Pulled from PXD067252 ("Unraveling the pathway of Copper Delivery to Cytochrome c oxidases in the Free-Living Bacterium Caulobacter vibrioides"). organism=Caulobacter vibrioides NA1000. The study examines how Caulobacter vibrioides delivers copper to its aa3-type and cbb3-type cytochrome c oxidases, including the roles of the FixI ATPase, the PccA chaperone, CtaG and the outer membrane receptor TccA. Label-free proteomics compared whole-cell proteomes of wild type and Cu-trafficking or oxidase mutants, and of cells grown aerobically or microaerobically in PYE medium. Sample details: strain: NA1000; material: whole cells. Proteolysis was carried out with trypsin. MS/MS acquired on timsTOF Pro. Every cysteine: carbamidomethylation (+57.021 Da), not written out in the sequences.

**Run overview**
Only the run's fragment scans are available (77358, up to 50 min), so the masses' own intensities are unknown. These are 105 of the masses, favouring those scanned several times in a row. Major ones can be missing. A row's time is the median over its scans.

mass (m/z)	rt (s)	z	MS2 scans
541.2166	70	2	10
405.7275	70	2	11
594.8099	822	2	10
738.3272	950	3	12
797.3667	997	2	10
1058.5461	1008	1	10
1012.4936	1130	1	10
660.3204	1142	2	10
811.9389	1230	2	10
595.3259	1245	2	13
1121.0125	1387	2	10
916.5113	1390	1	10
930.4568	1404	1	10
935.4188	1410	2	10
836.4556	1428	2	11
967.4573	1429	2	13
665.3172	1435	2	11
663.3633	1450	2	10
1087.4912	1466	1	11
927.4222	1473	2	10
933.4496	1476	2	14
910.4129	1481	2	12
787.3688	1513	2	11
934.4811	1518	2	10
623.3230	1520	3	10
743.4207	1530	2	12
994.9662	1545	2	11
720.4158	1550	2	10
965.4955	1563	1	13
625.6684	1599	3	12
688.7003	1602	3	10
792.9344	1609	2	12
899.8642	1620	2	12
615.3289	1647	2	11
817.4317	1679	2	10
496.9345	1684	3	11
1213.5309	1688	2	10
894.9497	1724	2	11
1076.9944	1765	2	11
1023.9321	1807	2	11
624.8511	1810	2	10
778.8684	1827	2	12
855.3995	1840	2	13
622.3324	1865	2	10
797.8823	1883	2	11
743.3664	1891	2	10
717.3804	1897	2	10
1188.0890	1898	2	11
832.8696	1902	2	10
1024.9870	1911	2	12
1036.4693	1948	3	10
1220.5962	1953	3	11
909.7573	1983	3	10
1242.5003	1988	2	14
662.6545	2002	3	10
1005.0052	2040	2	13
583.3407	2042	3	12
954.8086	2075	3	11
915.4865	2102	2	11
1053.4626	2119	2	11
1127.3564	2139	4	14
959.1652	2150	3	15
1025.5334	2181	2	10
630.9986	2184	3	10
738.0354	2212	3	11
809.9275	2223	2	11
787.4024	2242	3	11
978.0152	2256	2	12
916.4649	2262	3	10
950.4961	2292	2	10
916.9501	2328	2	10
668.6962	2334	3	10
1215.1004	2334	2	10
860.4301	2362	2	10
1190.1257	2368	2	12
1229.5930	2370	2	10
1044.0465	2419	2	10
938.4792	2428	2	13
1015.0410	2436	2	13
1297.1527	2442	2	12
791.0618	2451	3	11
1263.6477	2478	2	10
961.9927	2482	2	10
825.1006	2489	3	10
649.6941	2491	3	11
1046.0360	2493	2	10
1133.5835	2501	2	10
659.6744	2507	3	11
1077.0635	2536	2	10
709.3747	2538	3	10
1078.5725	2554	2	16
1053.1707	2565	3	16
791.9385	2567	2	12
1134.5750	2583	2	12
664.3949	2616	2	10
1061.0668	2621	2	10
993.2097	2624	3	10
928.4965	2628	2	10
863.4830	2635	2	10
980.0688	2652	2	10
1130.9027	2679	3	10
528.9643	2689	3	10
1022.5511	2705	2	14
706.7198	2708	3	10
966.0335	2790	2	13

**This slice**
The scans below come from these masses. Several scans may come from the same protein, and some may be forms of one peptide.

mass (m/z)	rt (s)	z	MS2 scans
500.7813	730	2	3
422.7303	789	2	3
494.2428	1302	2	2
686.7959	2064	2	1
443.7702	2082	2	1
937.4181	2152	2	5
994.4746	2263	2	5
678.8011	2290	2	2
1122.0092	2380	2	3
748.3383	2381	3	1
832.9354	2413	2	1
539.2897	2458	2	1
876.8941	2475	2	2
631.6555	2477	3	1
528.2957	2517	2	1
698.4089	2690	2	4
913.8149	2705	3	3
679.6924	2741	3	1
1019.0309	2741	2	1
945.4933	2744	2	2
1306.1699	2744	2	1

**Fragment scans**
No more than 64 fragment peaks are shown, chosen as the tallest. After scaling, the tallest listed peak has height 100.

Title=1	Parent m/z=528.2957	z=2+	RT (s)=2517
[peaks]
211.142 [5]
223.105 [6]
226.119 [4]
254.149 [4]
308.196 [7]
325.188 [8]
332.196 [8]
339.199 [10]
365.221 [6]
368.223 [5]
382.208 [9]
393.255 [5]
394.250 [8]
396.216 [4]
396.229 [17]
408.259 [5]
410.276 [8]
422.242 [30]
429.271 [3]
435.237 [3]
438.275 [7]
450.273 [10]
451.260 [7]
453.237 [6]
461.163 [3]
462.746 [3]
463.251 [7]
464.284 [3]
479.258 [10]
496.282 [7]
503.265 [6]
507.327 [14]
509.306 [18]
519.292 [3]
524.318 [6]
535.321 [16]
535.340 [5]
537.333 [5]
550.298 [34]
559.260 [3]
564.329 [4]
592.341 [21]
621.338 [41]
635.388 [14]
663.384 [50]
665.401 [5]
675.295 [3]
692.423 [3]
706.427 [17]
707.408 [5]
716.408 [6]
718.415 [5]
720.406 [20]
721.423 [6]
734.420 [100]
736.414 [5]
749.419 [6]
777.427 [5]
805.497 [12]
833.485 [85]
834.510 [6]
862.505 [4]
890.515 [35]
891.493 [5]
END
Interpreted peaks: y2 +GF = 223.105, b2 +LP = 211.142, b4 +AG = 339.199, b6 +PV = 535.321, b7 +G = 592.341, b8 +A = 663.384, b9 +A = 734.420, b10 +V = 833.485, b11 +G = 890.515, b9-H2O = 716.408, a6 = 507.327, a8 = 635.388, a11 = 862.505, prec-H2O²⁺ = 519.292, PAG internal = 226.119, GPV internal = 254.149, AGPV internal = 325.188, PAGPVG internal = 479.258
Putative peptide: LPAGPVGAAVGF (confidence 0.98)

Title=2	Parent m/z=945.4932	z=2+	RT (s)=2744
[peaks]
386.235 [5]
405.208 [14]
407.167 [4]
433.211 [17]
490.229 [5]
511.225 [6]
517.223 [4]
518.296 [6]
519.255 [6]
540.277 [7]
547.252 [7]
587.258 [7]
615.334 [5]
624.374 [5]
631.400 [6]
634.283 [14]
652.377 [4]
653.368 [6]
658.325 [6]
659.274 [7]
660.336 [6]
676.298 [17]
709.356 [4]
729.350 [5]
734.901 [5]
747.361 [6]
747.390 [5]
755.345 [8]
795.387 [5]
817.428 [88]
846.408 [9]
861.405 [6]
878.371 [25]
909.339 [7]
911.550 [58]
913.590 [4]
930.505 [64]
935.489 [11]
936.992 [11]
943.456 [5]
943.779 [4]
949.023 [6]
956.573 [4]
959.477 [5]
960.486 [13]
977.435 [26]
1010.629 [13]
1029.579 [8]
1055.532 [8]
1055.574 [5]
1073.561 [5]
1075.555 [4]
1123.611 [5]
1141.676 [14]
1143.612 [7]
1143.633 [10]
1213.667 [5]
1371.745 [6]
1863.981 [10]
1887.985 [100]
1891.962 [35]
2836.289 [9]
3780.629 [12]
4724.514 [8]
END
Interpreted peaks: y3 +TER = 405.208, y4 +I = 518.296, y7 +PMA = 817.428, y8 +L = 930.505, y9 +V = 1029.579, y10 +N = 1143.612, y12 +DL = 1371.745, b6 = 519.255, b7 +D = 634.283, b8 +L = 747.361, b9 +N = 861.405, b10 +V = 960.486, b11 +L = 1073.561, b8-H2O = 729.350, b10-NH3 = 943.456, b11-H2O = 1055.532, prec-NH3²⁺ = 936.992
Putative peptide: GGVSAFDLNVLPMAITER (confidence 0.90)
Probably mixed in: FGLDGGEAMVPALEQIIK/2 at m/z 944.50, with b5 = 490.229, b6 = 547.252, b9 = 878.371, y8 = 911.550, b10 = 977.435, y9 = 1010.629

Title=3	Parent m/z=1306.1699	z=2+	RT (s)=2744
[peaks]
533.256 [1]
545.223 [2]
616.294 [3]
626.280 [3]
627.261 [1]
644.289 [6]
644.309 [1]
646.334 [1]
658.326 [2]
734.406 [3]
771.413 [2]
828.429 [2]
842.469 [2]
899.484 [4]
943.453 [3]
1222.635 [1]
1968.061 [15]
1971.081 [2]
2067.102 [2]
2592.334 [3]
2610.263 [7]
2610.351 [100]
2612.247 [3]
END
Interpreted peaks: y8 = 734.406, y20 = 1968.061, b5 = 545.223, b6 +V = 644.289, b12 = 1222.635, b6-H2O = 626.280, b6-NH3 = 627.261, a6 = 616.294
Putative peptide: DSINDVPGPITLAGNIWNSSAAGITK (confidence 0.60)

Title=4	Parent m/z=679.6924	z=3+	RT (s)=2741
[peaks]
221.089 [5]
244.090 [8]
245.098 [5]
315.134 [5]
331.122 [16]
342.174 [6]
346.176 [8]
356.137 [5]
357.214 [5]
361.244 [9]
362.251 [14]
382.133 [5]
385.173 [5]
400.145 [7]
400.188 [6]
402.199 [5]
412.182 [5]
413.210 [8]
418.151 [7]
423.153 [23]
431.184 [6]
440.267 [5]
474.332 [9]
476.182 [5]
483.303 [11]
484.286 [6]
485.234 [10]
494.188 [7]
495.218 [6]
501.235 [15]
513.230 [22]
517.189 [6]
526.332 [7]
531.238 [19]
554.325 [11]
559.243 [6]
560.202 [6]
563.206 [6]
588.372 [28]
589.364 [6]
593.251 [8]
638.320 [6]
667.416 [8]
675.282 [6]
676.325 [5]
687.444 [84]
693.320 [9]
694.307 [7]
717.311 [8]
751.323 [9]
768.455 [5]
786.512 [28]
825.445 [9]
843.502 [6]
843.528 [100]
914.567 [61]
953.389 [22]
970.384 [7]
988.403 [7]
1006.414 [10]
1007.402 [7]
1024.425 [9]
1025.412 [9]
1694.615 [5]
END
Interpreted peaks: y3 +ITK = 361.244, y4 +I = 474.332, y5 +N = 588.372, y6 +V = 687.444, y7 +V = 786.512, y8 +G = 843.528, y9 +A = 914.567, b3 +DGA = 244.090, b4 +S = 331.122, b5 +S = 418.151, b6 +I = 531.238, b7 +Y = 694.307, b8 +G = 751.323, b10 +SD = 953.389, b11 +A = 1024.425, b5-H2O = 400.145, b6-H2O = 513.230, b11-H2O = 1006.414, YGSD internal = 423.153
Putative peptide: DGASSIYGSDAVAGVVNIITK (confidence 0.99)

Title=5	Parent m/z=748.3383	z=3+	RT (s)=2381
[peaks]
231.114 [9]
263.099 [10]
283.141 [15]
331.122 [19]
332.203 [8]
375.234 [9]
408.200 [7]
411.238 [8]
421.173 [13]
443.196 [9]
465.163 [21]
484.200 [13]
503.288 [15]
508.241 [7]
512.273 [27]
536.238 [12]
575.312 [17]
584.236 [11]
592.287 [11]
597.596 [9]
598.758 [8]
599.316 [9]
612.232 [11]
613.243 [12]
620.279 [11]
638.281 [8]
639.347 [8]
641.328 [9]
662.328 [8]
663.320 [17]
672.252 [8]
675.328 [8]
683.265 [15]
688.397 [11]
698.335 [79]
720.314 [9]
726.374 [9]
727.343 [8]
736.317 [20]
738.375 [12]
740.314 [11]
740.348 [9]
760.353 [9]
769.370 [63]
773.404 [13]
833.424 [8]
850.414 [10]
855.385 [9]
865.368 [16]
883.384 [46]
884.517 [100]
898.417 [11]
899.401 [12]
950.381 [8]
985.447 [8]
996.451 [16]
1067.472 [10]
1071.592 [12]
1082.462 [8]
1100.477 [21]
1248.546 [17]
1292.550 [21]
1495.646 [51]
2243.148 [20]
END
Interpreted peaks: y4 = 512.273, y6 +GE = 698.335, y7 +A = 769.370, y8 +E = 898.417, y9 +S = 985.447, y10 +D = 1100.477, b5 = 536.238, b7 +EA = 736.317, b8 +F = 883.384, y10-H2O = 1082.462, b8-H2O = 865.368, a5 = 508.241, a8 = 855.385
Putative peptide: YTAAEEAFLFDSEAGETTYK (confidence 0.99)
Probably mixed in: YFDGEPVIAEISR/2 at m/z 748.37, with y3 = 375.234, y5 = 575.312, b5 = 612.232, y6 = 688.397, y8 = 884.517

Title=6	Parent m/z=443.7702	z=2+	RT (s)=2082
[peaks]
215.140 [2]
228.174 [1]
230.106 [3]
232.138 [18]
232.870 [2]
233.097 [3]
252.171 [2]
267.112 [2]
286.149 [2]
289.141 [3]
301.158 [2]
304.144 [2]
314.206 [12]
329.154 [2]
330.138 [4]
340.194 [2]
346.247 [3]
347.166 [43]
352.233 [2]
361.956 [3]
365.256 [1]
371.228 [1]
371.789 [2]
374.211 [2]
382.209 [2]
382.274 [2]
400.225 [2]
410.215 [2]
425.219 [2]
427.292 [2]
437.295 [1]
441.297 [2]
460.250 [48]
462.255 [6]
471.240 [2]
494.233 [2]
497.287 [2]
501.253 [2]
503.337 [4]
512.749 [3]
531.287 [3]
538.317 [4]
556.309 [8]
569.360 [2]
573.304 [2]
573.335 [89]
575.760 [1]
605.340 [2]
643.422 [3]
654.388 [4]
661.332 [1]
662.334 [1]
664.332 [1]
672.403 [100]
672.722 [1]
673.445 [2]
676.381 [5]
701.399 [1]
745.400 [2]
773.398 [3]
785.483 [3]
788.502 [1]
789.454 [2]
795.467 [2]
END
Interpreted peaks: y2 +GR = 232.138, y3 +N[+0.9840] = 347.166, y4 +L = 460.250, y5 +L = 573.335, y6 +V = 672.403, y7 +L = 785.483, b2 +TL = 215.140, b3 +V = 314.206, b4 +L = 427.292, y3-H2O = 329.154, y3-NH3 = 330.138, y5-NH3 = 556.309
Putative peptide: TLVLLN[+0.9840]GR (confidence 0.90); or TLVLIN[+0.9840]GR (confidence 0.05)

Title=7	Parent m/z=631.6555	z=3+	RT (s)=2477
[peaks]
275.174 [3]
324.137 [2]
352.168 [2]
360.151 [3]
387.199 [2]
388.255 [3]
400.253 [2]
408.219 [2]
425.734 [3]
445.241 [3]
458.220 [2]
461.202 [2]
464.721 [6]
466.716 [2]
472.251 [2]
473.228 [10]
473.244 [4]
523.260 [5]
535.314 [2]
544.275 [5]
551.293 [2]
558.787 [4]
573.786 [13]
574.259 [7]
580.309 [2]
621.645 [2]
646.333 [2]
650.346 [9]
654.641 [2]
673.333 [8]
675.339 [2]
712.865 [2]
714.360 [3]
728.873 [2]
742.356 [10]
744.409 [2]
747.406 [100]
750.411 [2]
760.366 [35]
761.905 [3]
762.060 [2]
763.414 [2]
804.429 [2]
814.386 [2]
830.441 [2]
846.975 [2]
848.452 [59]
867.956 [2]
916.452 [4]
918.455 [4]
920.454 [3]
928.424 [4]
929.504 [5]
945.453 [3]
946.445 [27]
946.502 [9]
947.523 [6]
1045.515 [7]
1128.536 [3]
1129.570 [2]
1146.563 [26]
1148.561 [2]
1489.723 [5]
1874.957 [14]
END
Interpreted peaks: y3 +AGK = 275.174, y4 +L = 388.255, y6 +DF = 650.346, y7 +P = 747.406, y8 +T = 848.452, y9 +V = 947.523, b5 = 574.259, b6 +V = 673.333, b7 +S = 760.366, b8 +W = 946.445, b9 +V = 1045.515, b9²⁺ = 523.260, b10 +T = 1146.563, b10²⁺ = 573.786, y8-H2O = 830.441, y9-H2O = 929.504, y10-NH3²⁺ = 558.787, b7-H2O = 742.356, b8-H2O = 928.424, b8-H2O²⁺ = 464.721, b10-H2O = 1128.536, a8 = 918.455, TPDF internal = 461.202, PDFLA internal = 544.275
Putative peptide: KACVDVSWVTPDFLAGK (confidence 0.99)

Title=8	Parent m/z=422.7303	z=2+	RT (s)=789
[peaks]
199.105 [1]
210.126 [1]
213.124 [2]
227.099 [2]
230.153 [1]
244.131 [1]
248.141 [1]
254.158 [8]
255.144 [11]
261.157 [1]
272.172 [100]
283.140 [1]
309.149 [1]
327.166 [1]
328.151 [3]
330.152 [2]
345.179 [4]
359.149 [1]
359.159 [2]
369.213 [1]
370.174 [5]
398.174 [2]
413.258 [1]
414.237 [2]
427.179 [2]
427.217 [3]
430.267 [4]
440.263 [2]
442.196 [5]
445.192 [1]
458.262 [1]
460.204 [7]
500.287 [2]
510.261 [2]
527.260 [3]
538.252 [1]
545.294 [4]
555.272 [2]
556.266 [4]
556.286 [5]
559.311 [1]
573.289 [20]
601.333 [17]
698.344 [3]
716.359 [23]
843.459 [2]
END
Interpreted peaks: y2 +PR = 272.172, y4 +ID = 500.287, y5 +T = 601.333, y6 +D = 716.359, b2 +KD = 244.131, b3 +T = 345.179, b4 +I = 458.262, b5 +D = 573.289, y2-NH3 = 255.144, y3-NH3 = 370.174, y6-H2O = 698.344, b2-NH3 = 227.099, b3-H2O = 327.166, b3-NH3 = 328.151, b5-H2O = 555.272, b5-NH3 = 556.266, a4 = 430.267, a5 = 545.294, TIDP internal = 427.217, DTID internal = 445.192
Putative peptide: KDTIDPR (confidence 0.99)

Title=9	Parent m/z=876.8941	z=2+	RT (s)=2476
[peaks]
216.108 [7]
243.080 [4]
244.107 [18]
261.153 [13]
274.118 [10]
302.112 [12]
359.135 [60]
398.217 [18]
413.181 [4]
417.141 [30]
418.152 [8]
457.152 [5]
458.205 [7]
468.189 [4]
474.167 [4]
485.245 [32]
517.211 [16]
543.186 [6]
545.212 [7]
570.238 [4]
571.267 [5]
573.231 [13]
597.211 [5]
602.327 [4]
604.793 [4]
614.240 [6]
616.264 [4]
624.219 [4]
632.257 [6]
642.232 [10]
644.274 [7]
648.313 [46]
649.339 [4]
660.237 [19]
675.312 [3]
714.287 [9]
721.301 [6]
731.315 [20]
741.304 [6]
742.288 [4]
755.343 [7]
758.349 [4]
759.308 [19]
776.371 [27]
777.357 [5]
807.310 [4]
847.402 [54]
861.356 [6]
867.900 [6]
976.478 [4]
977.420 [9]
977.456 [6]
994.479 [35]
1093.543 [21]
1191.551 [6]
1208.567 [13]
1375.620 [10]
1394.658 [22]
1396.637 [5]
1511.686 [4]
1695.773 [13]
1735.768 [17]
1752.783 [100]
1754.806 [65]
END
Interpreted peaks: y2 +NK = 261.153, y3 +H = 398.217, y4 +S = 485.245, y5 +Y = 648.313, y6 +Q = 776.371, y7 +A = 847.402, y8 +F = 994.479, y9 +V = 1093.543, y10 +D = 1208.567, y10²⁺ = 604.793, y11 +W = 1394.658, y12²⁺ +D = 755.343, y13 +W = 1695.773, b2 +GW = 244.107, b3 +D = 359.135, b4 +W = 545.212, b5 +D = 660.237, b6 +V = 759.308, b8 +FA = 977.420, y6-H2O = 758.349, y8-H2O = 976.478, y8-NH3 = 977.456, y10-NH3 = 1191.551, b5-H2O = 642.232, b6-H2O = 741.304, a6 = 731.315, prec-H2O²⁺ = 867.900, prec = 1752.783, WD-CO internal = 274.118, WD internal = 302.112, DWD internal = 417.141
Putative peptide: GWDWDVFAQYSHNK (confidence 0.99)

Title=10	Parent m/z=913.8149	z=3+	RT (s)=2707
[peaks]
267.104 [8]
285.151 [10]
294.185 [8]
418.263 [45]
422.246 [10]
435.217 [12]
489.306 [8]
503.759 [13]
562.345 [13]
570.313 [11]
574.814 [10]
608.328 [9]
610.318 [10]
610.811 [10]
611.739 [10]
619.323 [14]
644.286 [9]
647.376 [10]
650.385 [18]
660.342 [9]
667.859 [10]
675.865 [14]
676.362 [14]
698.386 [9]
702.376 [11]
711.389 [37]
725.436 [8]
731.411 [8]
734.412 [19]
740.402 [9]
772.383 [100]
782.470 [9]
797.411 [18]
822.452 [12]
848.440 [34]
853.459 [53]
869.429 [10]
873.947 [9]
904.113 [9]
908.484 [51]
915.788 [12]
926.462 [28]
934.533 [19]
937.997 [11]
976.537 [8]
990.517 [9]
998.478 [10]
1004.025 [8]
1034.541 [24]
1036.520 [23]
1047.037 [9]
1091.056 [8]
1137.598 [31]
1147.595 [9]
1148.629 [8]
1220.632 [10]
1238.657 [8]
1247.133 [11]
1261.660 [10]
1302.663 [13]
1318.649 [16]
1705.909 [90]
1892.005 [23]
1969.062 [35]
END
Interpreted peaks: y4 = 418.263, y5 +A = 489.306, y7 +SA = 647.376, y8 +S = 734.412, y9 +N = 848.440, y10 +W = 1034.541, y11 +I = 1147.595, y12 +N = 1261.660, y13 +G = 1318.649, b7 = 772.383, b8 +P = 869.429, b8²⁺ = 435.217, b9 +G = 926.462, b12²⁺ +PIT = 619.323, b13²⁺ +L = 675.865, b14²⁺ +A = 711.389, b17 +GNI = 1705.909, b17²⁺ = 853.459, b18 +W = 1892.005, b20²⁺ +NS = 1047.037, b12-NH3 = 1220.632, b12-H2O²⁺ = 610.318, b12-NH3²⁺ = 610.811, b14-H2O²⁺ = 702.376, b18-NH3²⁺ = 937.997, b13²⁺ iso1 = 676.362
Putative peptide: KDSINDVPGPITLAGNIWNSSAAGITK (confidence 0.99)

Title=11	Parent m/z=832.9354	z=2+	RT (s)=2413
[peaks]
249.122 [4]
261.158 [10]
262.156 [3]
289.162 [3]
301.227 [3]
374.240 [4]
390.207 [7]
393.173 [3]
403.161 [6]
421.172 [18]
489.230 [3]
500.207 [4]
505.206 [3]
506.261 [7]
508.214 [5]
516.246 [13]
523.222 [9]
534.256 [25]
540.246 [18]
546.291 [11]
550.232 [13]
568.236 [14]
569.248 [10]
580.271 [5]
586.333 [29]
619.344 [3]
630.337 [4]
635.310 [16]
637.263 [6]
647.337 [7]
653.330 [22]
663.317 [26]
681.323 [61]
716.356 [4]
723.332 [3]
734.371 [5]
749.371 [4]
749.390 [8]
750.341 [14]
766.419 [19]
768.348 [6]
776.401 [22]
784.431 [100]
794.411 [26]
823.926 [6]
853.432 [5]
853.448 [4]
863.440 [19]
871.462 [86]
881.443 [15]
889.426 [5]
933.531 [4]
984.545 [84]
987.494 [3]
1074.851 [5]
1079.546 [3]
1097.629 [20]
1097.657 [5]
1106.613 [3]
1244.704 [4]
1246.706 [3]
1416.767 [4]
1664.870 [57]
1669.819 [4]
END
Interpreted peaks: y2 +NR = 289.162, y3 +T = 390.207, y5 +PV = 586.333, y7 +PT = 784.431, y8 +S = 871.462, y9 +L = 984.545, y10 +I = 1097.629, y11 +F = 1244.704, y13 +GD = 1416.767, b2 +FT = 249.122, b4 +GD = 421.172, b5 +F = 568.236, b6 +I = 681.323, b7 +L = 794.411, b8 +S = 881.443, b10 +PT = 1079.546, y7-H2O = 766.419, y8-H2O = 853.448, b4-H2O = 403.161, b5-H2O = 550.232, b6-H2O = 663.317, b7-H2O = 776.401, b8-H2O = 863.440, a5 = 540.246, a6 = 653.330, prec-H2O²⁺ = 823.926, prec = 1664.870, FI internal = 261.158
Putative peptide: FTGDFILSPTPVTNR (confidence 0.99)

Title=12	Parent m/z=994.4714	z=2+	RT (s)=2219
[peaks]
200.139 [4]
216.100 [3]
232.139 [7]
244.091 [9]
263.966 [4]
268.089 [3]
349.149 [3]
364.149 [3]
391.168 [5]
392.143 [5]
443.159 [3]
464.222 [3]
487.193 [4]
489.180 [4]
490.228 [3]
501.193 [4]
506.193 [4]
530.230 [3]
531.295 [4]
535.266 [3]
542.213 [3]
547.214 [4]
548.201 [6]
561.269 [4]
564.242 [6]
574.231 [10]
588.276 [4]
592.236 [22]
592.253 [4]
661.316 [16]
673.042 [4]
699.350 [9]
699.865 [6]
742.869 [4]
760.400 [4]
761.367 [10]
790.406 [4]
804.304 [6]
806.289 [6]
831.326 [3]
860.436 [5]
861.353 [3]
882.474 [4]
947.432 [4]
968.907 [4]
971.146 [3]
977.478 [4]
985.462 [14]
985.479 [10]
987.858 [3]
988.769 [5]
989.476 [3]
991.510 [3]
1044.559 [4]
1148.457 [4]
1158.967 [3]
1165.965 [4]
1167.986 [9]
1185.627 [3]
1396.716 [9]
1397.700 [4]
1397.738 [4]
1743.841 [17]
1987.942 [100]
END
Interpreted peaks: y2 +GR = 232.139, y4 +EQ[+0.9840] = 490.228, y5 +A = 561.269, y7 +VT = 761.367, y8 +V = 860.436, y13 = 1396.716, b2 +NE = 244.091, b3 +F = 391.168, b5 +NS = 592.236, b7 +PD = 804.304, b4-H2O = 487.193, b5-H2O = 574.231, a2 = 216.100, a5 = 564.242, prec-H2O²⁺ = 985.462, FNS internal = 349.149
Putative peptide: NEFNSPDPVQVVTAEQ[+0.9840]GR (confidence 0.95)

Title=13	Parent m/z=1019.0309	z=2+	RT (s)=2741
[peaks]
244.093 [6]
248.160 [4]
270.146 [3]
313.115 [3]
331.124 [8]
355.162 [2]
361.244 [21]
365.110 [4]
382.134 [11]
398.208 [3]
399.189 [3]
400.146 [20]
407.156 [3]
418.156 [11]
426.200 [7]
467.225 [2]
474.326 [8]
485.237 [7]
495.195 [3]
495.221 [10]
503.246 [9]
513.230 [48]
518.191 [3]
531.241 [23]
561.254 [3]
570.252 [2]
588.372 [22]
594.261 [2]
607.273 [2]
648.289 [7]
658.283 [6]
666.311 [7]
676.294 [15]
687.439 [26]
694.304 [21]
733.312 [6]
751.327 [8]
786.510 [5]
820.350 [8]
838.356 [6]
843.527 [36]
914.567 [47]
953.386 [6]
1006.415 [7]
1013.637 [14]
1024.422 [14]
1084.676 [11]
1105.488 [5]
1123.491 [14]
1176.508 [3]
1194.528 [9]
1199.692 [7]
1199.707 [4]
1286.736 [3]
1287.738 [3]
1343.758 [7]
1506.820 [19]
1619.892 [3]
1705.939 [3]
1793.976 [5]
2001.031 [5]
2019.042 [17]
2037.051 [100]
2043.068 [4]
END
Same neutral mass as scan 4, at another charge and at about the same time. The peaks in common include that scan's b11, y3, y4, y5, y6, y7, y8 and y9.
Interpreted peaks: y2 +TK = 248.160, y3 +I = 361.244, y4 +I = 474.326, y5 +N = 588.372, y6 +V = 687.439, y7 +V = 786.510, y8 +G = 843.527, y9 +A = 914.567, y10 +V = 1013.637, y11 +A = 1084.676, y12 +D = 1199.707, y13 +S = 1286.736, y14 +G = 1343.758, y15 +Y = 1506.820, y16 +I = 1619.892, y18 +SS = 1793.976, b3 +DGA = 244.093, b4 +S = 331.124, b5 +S = 418.156, b6 +I = 531.241, b7 +Y = 694.304, b8 +G = 751.327, b9 +S = 838.356, b10 +D = 953.386, b11 +A = 1024.422, b12 +V = 1123.491, b13 +A = 1194.528, b4-H2O = 313.115, b5-H2O = 400.146, b6-H2O = 513.230, b7-H2O = 676.294, b8-H2O = 733.312, b9-H2O = 820.350, b11-H2O = 1006.415, b12-H2O = 1105.488, b13-H2O = 1176.508, a6 = 503.246, a7 = 666.311, prec = 2037.051, y13 iso1 = 1287.738
Putative peptide: DGASSIYGSDAVAGVVNIITK (confidence 0.99)

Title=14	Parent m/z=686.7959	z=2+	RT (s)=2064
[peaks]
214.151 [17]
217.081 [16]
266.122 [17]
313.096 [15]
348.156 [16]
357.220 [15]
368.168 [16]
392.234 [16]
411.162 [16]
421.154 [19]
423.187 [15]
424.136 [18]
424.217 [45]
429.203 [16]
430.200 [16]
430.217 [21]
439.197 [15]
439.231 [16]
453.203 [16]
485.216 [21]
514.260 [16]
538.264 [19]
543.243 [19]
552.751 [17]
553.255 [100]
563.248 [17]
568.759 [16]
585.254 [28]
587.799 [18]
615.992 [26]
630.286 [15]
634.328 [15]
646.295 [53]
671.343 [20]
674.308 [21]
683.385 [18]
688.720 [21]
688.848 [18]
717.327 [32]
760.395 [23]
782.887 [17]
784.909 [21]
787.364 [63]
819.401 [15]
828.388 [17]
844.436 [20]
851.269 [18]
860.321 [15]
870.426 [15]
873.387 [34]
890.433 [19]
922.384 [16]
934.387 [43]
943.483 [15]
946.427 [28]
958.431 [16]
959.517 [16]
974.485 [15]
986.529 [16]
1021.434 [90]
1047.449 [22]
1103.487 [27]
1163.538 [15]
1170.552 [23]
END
Interpreted peaks: y3 +YNK = 424.217, y4 +E = 553.255, y6 +AY = 787.364, y7 +M[+15.9949] = 934.387, y8 +S = 1021.434, b4 = 439.197
Putative peptide: GFFSM[+15.9949]AYEYNK (confidence 0.99)

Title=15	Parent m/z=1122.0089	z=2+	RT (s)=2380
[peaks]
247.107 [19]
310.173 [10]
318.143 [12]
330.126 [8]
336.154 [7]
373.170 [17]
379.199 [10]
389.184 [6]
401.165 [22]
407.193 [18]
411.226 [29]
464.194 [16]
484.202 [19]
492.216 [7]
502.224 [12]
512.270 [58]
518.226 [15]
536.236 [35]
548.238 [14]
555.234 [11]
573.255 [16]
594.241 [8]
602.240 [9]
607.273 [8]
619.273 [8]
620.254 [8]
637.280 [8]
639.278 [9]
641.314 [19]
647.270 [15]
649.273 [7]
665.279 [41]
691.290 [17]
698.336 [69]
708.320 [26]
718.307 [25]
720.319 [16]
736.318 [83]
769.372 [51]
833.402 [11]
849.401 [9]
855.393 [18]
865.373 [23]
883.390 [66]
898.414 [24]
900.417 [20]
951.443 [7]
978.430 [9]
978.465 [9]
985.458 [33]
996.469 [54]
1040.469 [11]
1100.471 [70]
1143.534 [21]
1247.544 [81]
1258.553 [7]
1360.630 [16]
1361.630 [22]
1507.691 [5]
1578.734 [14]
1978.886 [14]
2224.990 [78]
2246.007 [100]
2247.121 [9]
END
Same neutral mass as scan 5, in a different charge state and at about the same time. The peaks in common include scan 5's b7, b8, y4, y6, y7, y8, y9 and y10.
Interpreted peaks: y2 +YK = 310.173, y3 +T = 411.226, y4 +T = 512.270, y5 +E = 641.314, y6 +G = 698.336, y7 +A = 769.372, y8 +E = 898.414, y9 +S = 985.458, y10 +D = 1100.471, y11 +F = 1247.544, y12 +L = 1360.630, y13 +F = 1507.691, y14 +A = 1578.734, y18 = 1978.886, y19²⁺ +T = 1040.469, b3 +YTA = 336.154, b4 +A = 407.193, b5 +E = 536.236, b6 +E = 665.279, b7 +A = 736.318, b8 +F = 883.390, b9 +L = 996.469, b10 +F = 1143.534, b11 +D = 1258.553, b2-H2O = 247.107, b3-H2O = 318.143, b4-H2O = 389.184, b5-H2O = 518.226, b6-H2O = 647.270, b7-H2O = 718.307, b8-H2O = 865.373, b9-H2O = 978.465, a4 = 379.199, a6 = 637.280, a7 = 708.320, a8 = 855.393, TAAE internal = 373.170, AAEE internal = 401.165, y12 iso1 = 1361.630
Putative peptide: YTAAEEAFLFDSEAGETTYK (confidence 0.99)

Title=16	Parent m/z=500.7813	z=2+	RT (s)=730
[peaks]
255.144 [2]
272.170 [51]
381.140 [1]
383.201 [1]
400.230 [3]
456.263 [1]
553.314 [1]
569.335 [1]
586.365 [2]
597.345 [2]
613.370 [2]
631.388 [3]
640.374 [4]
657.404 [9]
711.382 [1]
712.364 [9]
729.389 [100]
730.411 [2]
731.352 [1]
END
Relative to scan 8, the neutral mass is about 156.10 Da heavier. Shared peaks include scan 8's y2. Moved by the same mass: that scan's b2 to 400.230 (b3 here), b5 to 729.389 (b6 here).
Interpreted peaks: y2 +PR = 272.170, b3 +RKD = 400.230, b6 +TID = 729.389, y2-NH3 = 255.144, b3-NH3 = 383.201, b5-NH3 = 597.345, b6-H2O = 711.382, b6-NH3 = 712.364
Putative peptide: RKDTIDPR (confidence 0.90)

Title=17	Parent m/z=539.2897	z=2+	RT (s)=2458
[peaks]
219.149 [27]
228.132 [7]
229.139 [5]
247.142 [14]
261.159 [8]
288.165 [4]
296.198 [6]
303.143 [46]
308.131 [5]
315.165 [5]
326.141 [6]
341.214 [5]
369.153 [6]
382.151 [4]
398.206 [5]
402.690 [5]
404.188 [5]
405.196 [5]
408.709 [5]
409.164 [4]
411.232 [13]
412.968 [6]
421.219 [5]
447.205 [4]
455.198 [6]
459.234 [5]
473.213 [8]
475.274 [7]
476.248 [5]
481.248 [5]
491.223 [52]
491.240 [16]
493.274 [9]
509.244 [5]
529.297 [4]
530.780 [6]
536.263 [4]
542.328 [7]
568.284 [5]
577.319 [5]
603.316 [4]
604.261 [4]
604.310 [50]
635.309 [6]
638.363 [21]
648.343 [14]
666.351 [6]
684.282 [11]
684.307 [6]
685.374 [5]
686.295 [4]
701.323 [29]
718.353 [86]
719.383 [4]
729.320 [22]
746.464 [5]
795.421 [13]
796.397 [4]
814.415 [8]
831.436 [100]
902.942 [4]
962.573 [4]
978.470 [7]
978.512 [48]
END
Interpreted peaks: y2 +HF = 303.143, y3 +T = 404.188, y4 +S = 491.223, y5 +I = 604.310, y6 +N = 718.353, y7 +L = 831.436, y8 +F = 978.512, b2 +VF = 247.142, y4-H2O = 473.213, y6-NH3 = 701.323, y7-NH3 = 814.415, y8-NH3²⁺ = 481.248, a2 = 219.149, prec-NH3²⁺ = 530.780, LN internal = 228.132, FL internal = 261.159, NIS internal = 315.165
Putative peptide: VFLNISTHF (confidence 0.99)

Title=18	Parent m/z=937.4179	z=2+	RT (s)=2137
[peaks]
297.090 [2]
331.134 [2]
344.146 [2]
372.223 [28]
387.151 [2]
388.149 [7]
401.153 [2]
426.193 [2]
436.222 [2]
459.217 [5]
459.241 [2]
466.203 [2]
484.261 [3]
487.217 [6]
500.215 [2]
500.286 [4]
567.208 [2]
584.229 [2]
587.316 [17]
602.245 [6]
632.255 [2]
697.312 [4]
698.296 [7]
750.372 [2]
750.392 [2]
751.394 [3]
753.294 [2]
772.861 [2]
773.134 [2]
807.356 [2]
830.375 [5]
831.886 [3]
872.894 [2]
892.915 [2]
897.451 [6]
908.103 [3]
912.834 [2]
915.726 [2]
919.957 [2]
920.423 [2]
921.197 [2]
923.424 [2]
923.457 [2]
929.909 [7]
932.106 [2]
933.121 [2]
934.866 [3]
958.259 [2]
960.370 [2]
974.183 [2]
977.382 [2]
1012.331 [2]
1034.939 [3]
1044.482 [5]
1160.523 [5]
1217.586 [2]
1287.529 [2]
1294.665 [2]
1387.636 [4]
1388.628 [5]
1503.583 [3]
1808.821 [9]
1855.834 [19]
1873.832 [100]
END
Interpreted peaks: y3 +PQK = 372.223, y4 +Q = 500.286, y5 +S = 587.316, y6 +Y = 750.372, y7 +F = 897.451, y8 +M[+15.9949] = 1044.482, y11 +DLD = 1387.636, b4 = 388.149, b5 +V = 487.217, b6 +D = 602.245, b9 +LDM[+15.9949] = 977.382, b11 +FY = 1287.529, b6-H2O = 584.229, b7-H2O = 697.312, b7-NH3 = 698.296, b9-NH3 = 960.370, prec = 1873.832, DLD internal = 344.146, DGVD internal = 387.151, y11 iso1 = 1388.628
Putative peptide: NTDGVDLDM[+15.9949]FYSQPQK (confidence 0.99)

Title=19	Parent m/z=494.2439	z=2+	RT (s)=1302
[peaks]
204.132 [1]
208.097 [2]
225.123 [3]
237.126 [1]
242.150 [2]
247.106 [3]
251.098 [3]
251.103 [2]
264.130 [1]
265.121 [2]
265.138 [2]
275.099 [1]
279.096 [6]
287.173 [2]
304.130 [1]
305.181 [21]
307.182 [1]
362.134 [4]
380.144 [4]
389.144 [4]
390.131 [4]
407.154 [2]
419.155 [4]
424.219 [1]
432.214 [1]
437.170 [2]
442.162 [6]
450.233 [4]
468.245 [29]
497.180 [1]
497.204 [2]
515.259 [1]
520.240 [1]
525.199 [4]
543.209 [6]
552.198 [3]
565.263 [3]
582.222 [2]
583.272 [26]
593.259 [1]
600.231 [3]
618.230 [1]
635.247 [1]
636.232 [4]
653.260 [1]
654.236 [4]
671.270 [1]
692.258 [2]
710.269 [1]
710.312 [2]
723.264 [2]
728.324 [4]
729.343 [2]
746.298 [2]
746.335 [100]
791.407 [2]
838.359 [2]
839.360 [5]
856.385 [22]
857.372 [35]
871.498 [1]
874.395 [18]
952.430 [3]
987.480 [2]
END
Interpreted peaks: y2 +GK = 204.132, y3 +T = 305.181, y4 +Y = 468.245, y5 +D = 583.272, y6 +Y = 746.335, y7 +Q = 874.395, b2 +LQ = 242.150, b4 +YD = 520.240, y3-H2O = 287.173, y4-H2O = 450.233, y5-H2O = 565.263, y6-H2O = 728.324, y7-H2O = 856.385, y7-NH3 = 857.372, b2-NH3 = 225.123, prec = 987.480, YT-CO internal = 237.126, YT-H2O internal = 247.106, YD-CO internal = 251.103, YT internal = 265.121, YD internal = 279.096, DYT-H2O internal = 362.134, DYT internal = 380.144, QYD internal = 407.154, YDY internal = 442.162, YDYT internal = 543.209
Putative peptide: LQYDYTGK (confidence 0.99)

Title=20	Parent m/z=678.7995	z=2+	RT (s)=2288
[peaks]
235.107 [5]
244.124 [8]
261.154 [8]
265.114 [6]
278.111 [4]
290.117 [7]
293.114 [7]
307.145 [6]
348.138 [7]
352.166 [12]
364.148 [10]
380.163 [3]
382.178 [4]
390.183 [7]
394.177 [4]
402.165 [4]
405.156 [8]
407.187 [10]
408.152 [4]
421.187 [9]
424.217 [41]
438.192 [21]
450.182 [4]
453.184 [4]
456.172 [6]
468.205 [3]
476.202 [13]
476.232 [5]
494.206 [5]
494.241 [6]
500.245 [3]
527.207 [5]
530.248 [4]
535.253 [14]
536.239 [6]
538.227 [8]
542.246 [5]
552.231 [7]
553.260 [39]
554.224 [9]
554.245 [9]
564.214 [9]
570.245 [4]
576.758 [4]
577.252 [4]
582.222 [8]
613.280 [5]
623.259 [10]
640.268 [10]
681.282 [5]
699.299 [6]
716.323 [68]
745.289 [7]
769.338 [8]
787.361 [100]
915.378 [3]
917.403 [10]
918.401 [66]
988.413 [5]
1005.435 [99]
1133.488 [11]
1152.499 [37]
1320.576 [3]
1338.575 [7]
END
Compared with scan 14, the neutral mass is about 15.99 Da lighter. The peaks in common include that scan's y3, y4 and y6. Shifted by that mass: scan 14's y7 to 918.401, y8 to 1005.435.
Interpreted peaks: y2 +NK = 261.154, y3 +Y = 424.217, y4 +E = 553.260, y5 +Y = 716.323, y6 +A = 787.361, y7 +M = 918.401, y8 +S = 1005.435, y9 +F = 1152.499, y9²⁺ = 576.758, b3 +GFF = 352.166, b5 +SM = 570.245, y3-NH3 = 407.187, y4-H2O = 535.253, y4-NH3 = 536.239, y5-NH3 = 699.299, y6-H2O = 769.338, y8-NH3 = 988.413, b4-H2O = 421.187, b5-H2O = 552.231, b6-H2O = 623.259, b8-H2O = 915.378, FS internal = 235.107, YN internal = 278.111, SMA internal = 290.117, YE internal = 293.114, AYE internal = 364.148, FFS internal = 382.178, YEY internal = 456.172
Putative peptide: GFFSMAYEYNK (confidence 0.99)

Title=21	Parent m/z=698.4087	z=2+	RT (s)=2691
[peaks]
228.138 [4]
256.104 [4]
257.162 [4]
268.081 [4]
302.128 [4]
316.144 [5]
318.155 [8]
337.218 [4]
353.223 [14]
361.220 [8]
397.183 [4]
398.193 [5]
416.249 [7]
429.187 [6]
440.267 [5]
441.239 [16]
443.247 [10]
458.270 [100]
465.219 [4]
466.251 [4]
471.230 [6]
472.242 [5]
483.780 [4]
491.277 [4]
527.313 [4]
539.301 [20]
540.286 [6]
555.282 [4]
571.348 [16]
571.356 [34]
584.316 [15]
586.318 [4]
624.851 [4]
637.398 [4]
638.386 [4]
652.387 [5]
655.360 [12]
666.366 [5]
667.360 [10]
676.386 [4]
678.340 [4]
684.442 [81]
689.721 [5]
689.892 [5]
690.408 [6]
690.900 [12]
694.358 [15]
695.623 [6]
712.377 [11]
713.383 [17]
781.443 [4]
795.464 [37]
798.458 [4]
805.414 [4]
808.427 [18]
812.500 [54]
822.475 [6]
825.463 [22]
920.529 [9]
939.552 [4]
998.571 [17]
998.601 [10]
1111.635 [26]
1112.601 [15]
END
Interpreted peaks: y3 +SVR = 361.220, y4 +P = 458.270, y5 +I = 571.356, y6 +I = 684.442, y7 +Q = 812.500, y8 +W = 998.571, y9 +N = 1112.601, b5 = 584.316, b6 +Q = 712.377, b7 +I = 825.463, y2-NH3 = 257.162, y4-H2O = 440.267, y4-NH3 = 441.239, y7-NH3 = 795.464, y8-NH3²⁺ = 491.277, b6-H2O = 694.358, b7-NH3 = 808.427, b8-H2O = 920.529, prec-NH3²⁺ = 689.892, NWQ internal = 429.187
Putative peptide: LGLNWQIIPSVR (confidence 0.50); or IGLNWQIIPSVR (confidence 0.50)

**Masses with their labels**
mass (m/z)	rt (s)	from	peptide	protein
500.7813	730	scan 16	RKDTIDPR	TonB-dependent outer membrane receptor (A0A0H3C8S1)
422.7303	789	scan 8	KDTIDPR	TonB-dependent outer membrane receptor (A0A0H3C8S1)
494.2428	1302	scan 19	LQYDYTGK	TonB-dependent outer membrane receptor (A0A0H3C8S1)
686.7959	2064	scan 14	GFFSM[+15.9949]AYEYNK	TonB-dependent outer membrane receptor (A0A0H3C8S1)
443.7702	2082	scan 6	TLVLLN[+0.9840]GR	TonB-dependent outer membrane receptor (A0A0H3C8S1)
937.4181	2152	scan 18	NTDGVDLDM[+15.9949]FYSQPQK	TonB-dependent outer membrane receptor (A0A0H3C8S1)
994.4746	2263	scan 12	NEFNSPDPVQVVTAEQ[+0.9840]GR	TonB-dependent outer membrane receptor (A0A0H3C8S1)
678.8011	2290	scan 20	GFFSMAYEYNK	TonB-dependent outer membrane receptor (A0A0H3C8S1)
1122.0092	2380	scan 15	YTAAEEAFLFDSEAGETTYK	TonB-dependent outer membrane receptor (A0A0H3C8S1)
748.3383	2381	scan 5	YTAAEEAFLFDSEAGETTYK	TonB-dependent outer membrane receptor (A0A0H3C8S1)
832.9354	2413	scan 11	FTGDFILSPTPVTNR	TonB-dependent outer membrane receptor (A0A0H3C8S1)
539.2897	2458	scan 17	VFLNISTHF	TonB-dependent outer membrane receptor (A0A0H3C8S1)
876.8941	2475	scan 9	GWDWDVFAQYSHNK	TonB-dependent outer membrane receptor (A0A0H3C8S1)
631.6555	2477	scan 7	KACVDVSWVTPDFLAGK	TonB-dependent outer membrane receptor (A0A0H3C8S1)
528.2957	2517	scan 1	LPAGPVGAAVGF	TonB-dependent outer membrane receptor (A0A0H3C8S1)
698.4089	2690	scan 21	LGLNWQIIPSVR (I or L uncertain)	TonB-dependent outer membrane receptor (A0A0H3C8S1)
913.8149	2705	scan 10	KDSINDVPGPITLAGNIWNSSAAGITK	TonB-dependent outer membrane receptor (A0A0H3C8S1)
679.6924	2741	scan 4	DGASSIYGSDAVAGVVNIITK	TonB-dependent outer membrane receptor (A0A0H3C8S1)
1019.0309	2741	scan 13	DGASSIYGSDAVAGVVNIITK	TonB-dependent outer membrane receptor (A0A0H3C8S1)
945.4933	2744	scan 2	GGVSAFDLNVLPMAITER	TonB-dependent outer membrane receptor (A0A0H3C8S1)
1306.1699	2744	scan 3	DSINDVPGPITLAGNIWNSSAAGITK (uncertain)	TonB-dependent outer membrane receptor (A0A0H3C8S1), if the peptide is right

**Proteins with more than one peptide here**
- Scans 1, 2, 4, 5, 6, 7, 8, 9, 10, 11, 12, 13, 14, 15, 16, 17, 18, 19, 20 and 21: 17 peptides of TonB-dependent outer membrane receptor (CCNA_01155, A0A0H3C8S1). These scans cover residues 53-70, 122-129, 138-155, 161-181, 183-198, 217-227, 253-260, 288-295, 405-419, 447-460, 493-529, 544-555, 559-585, 633-644 and 969-977 of its 977 residues. Scan 3 may belong here too.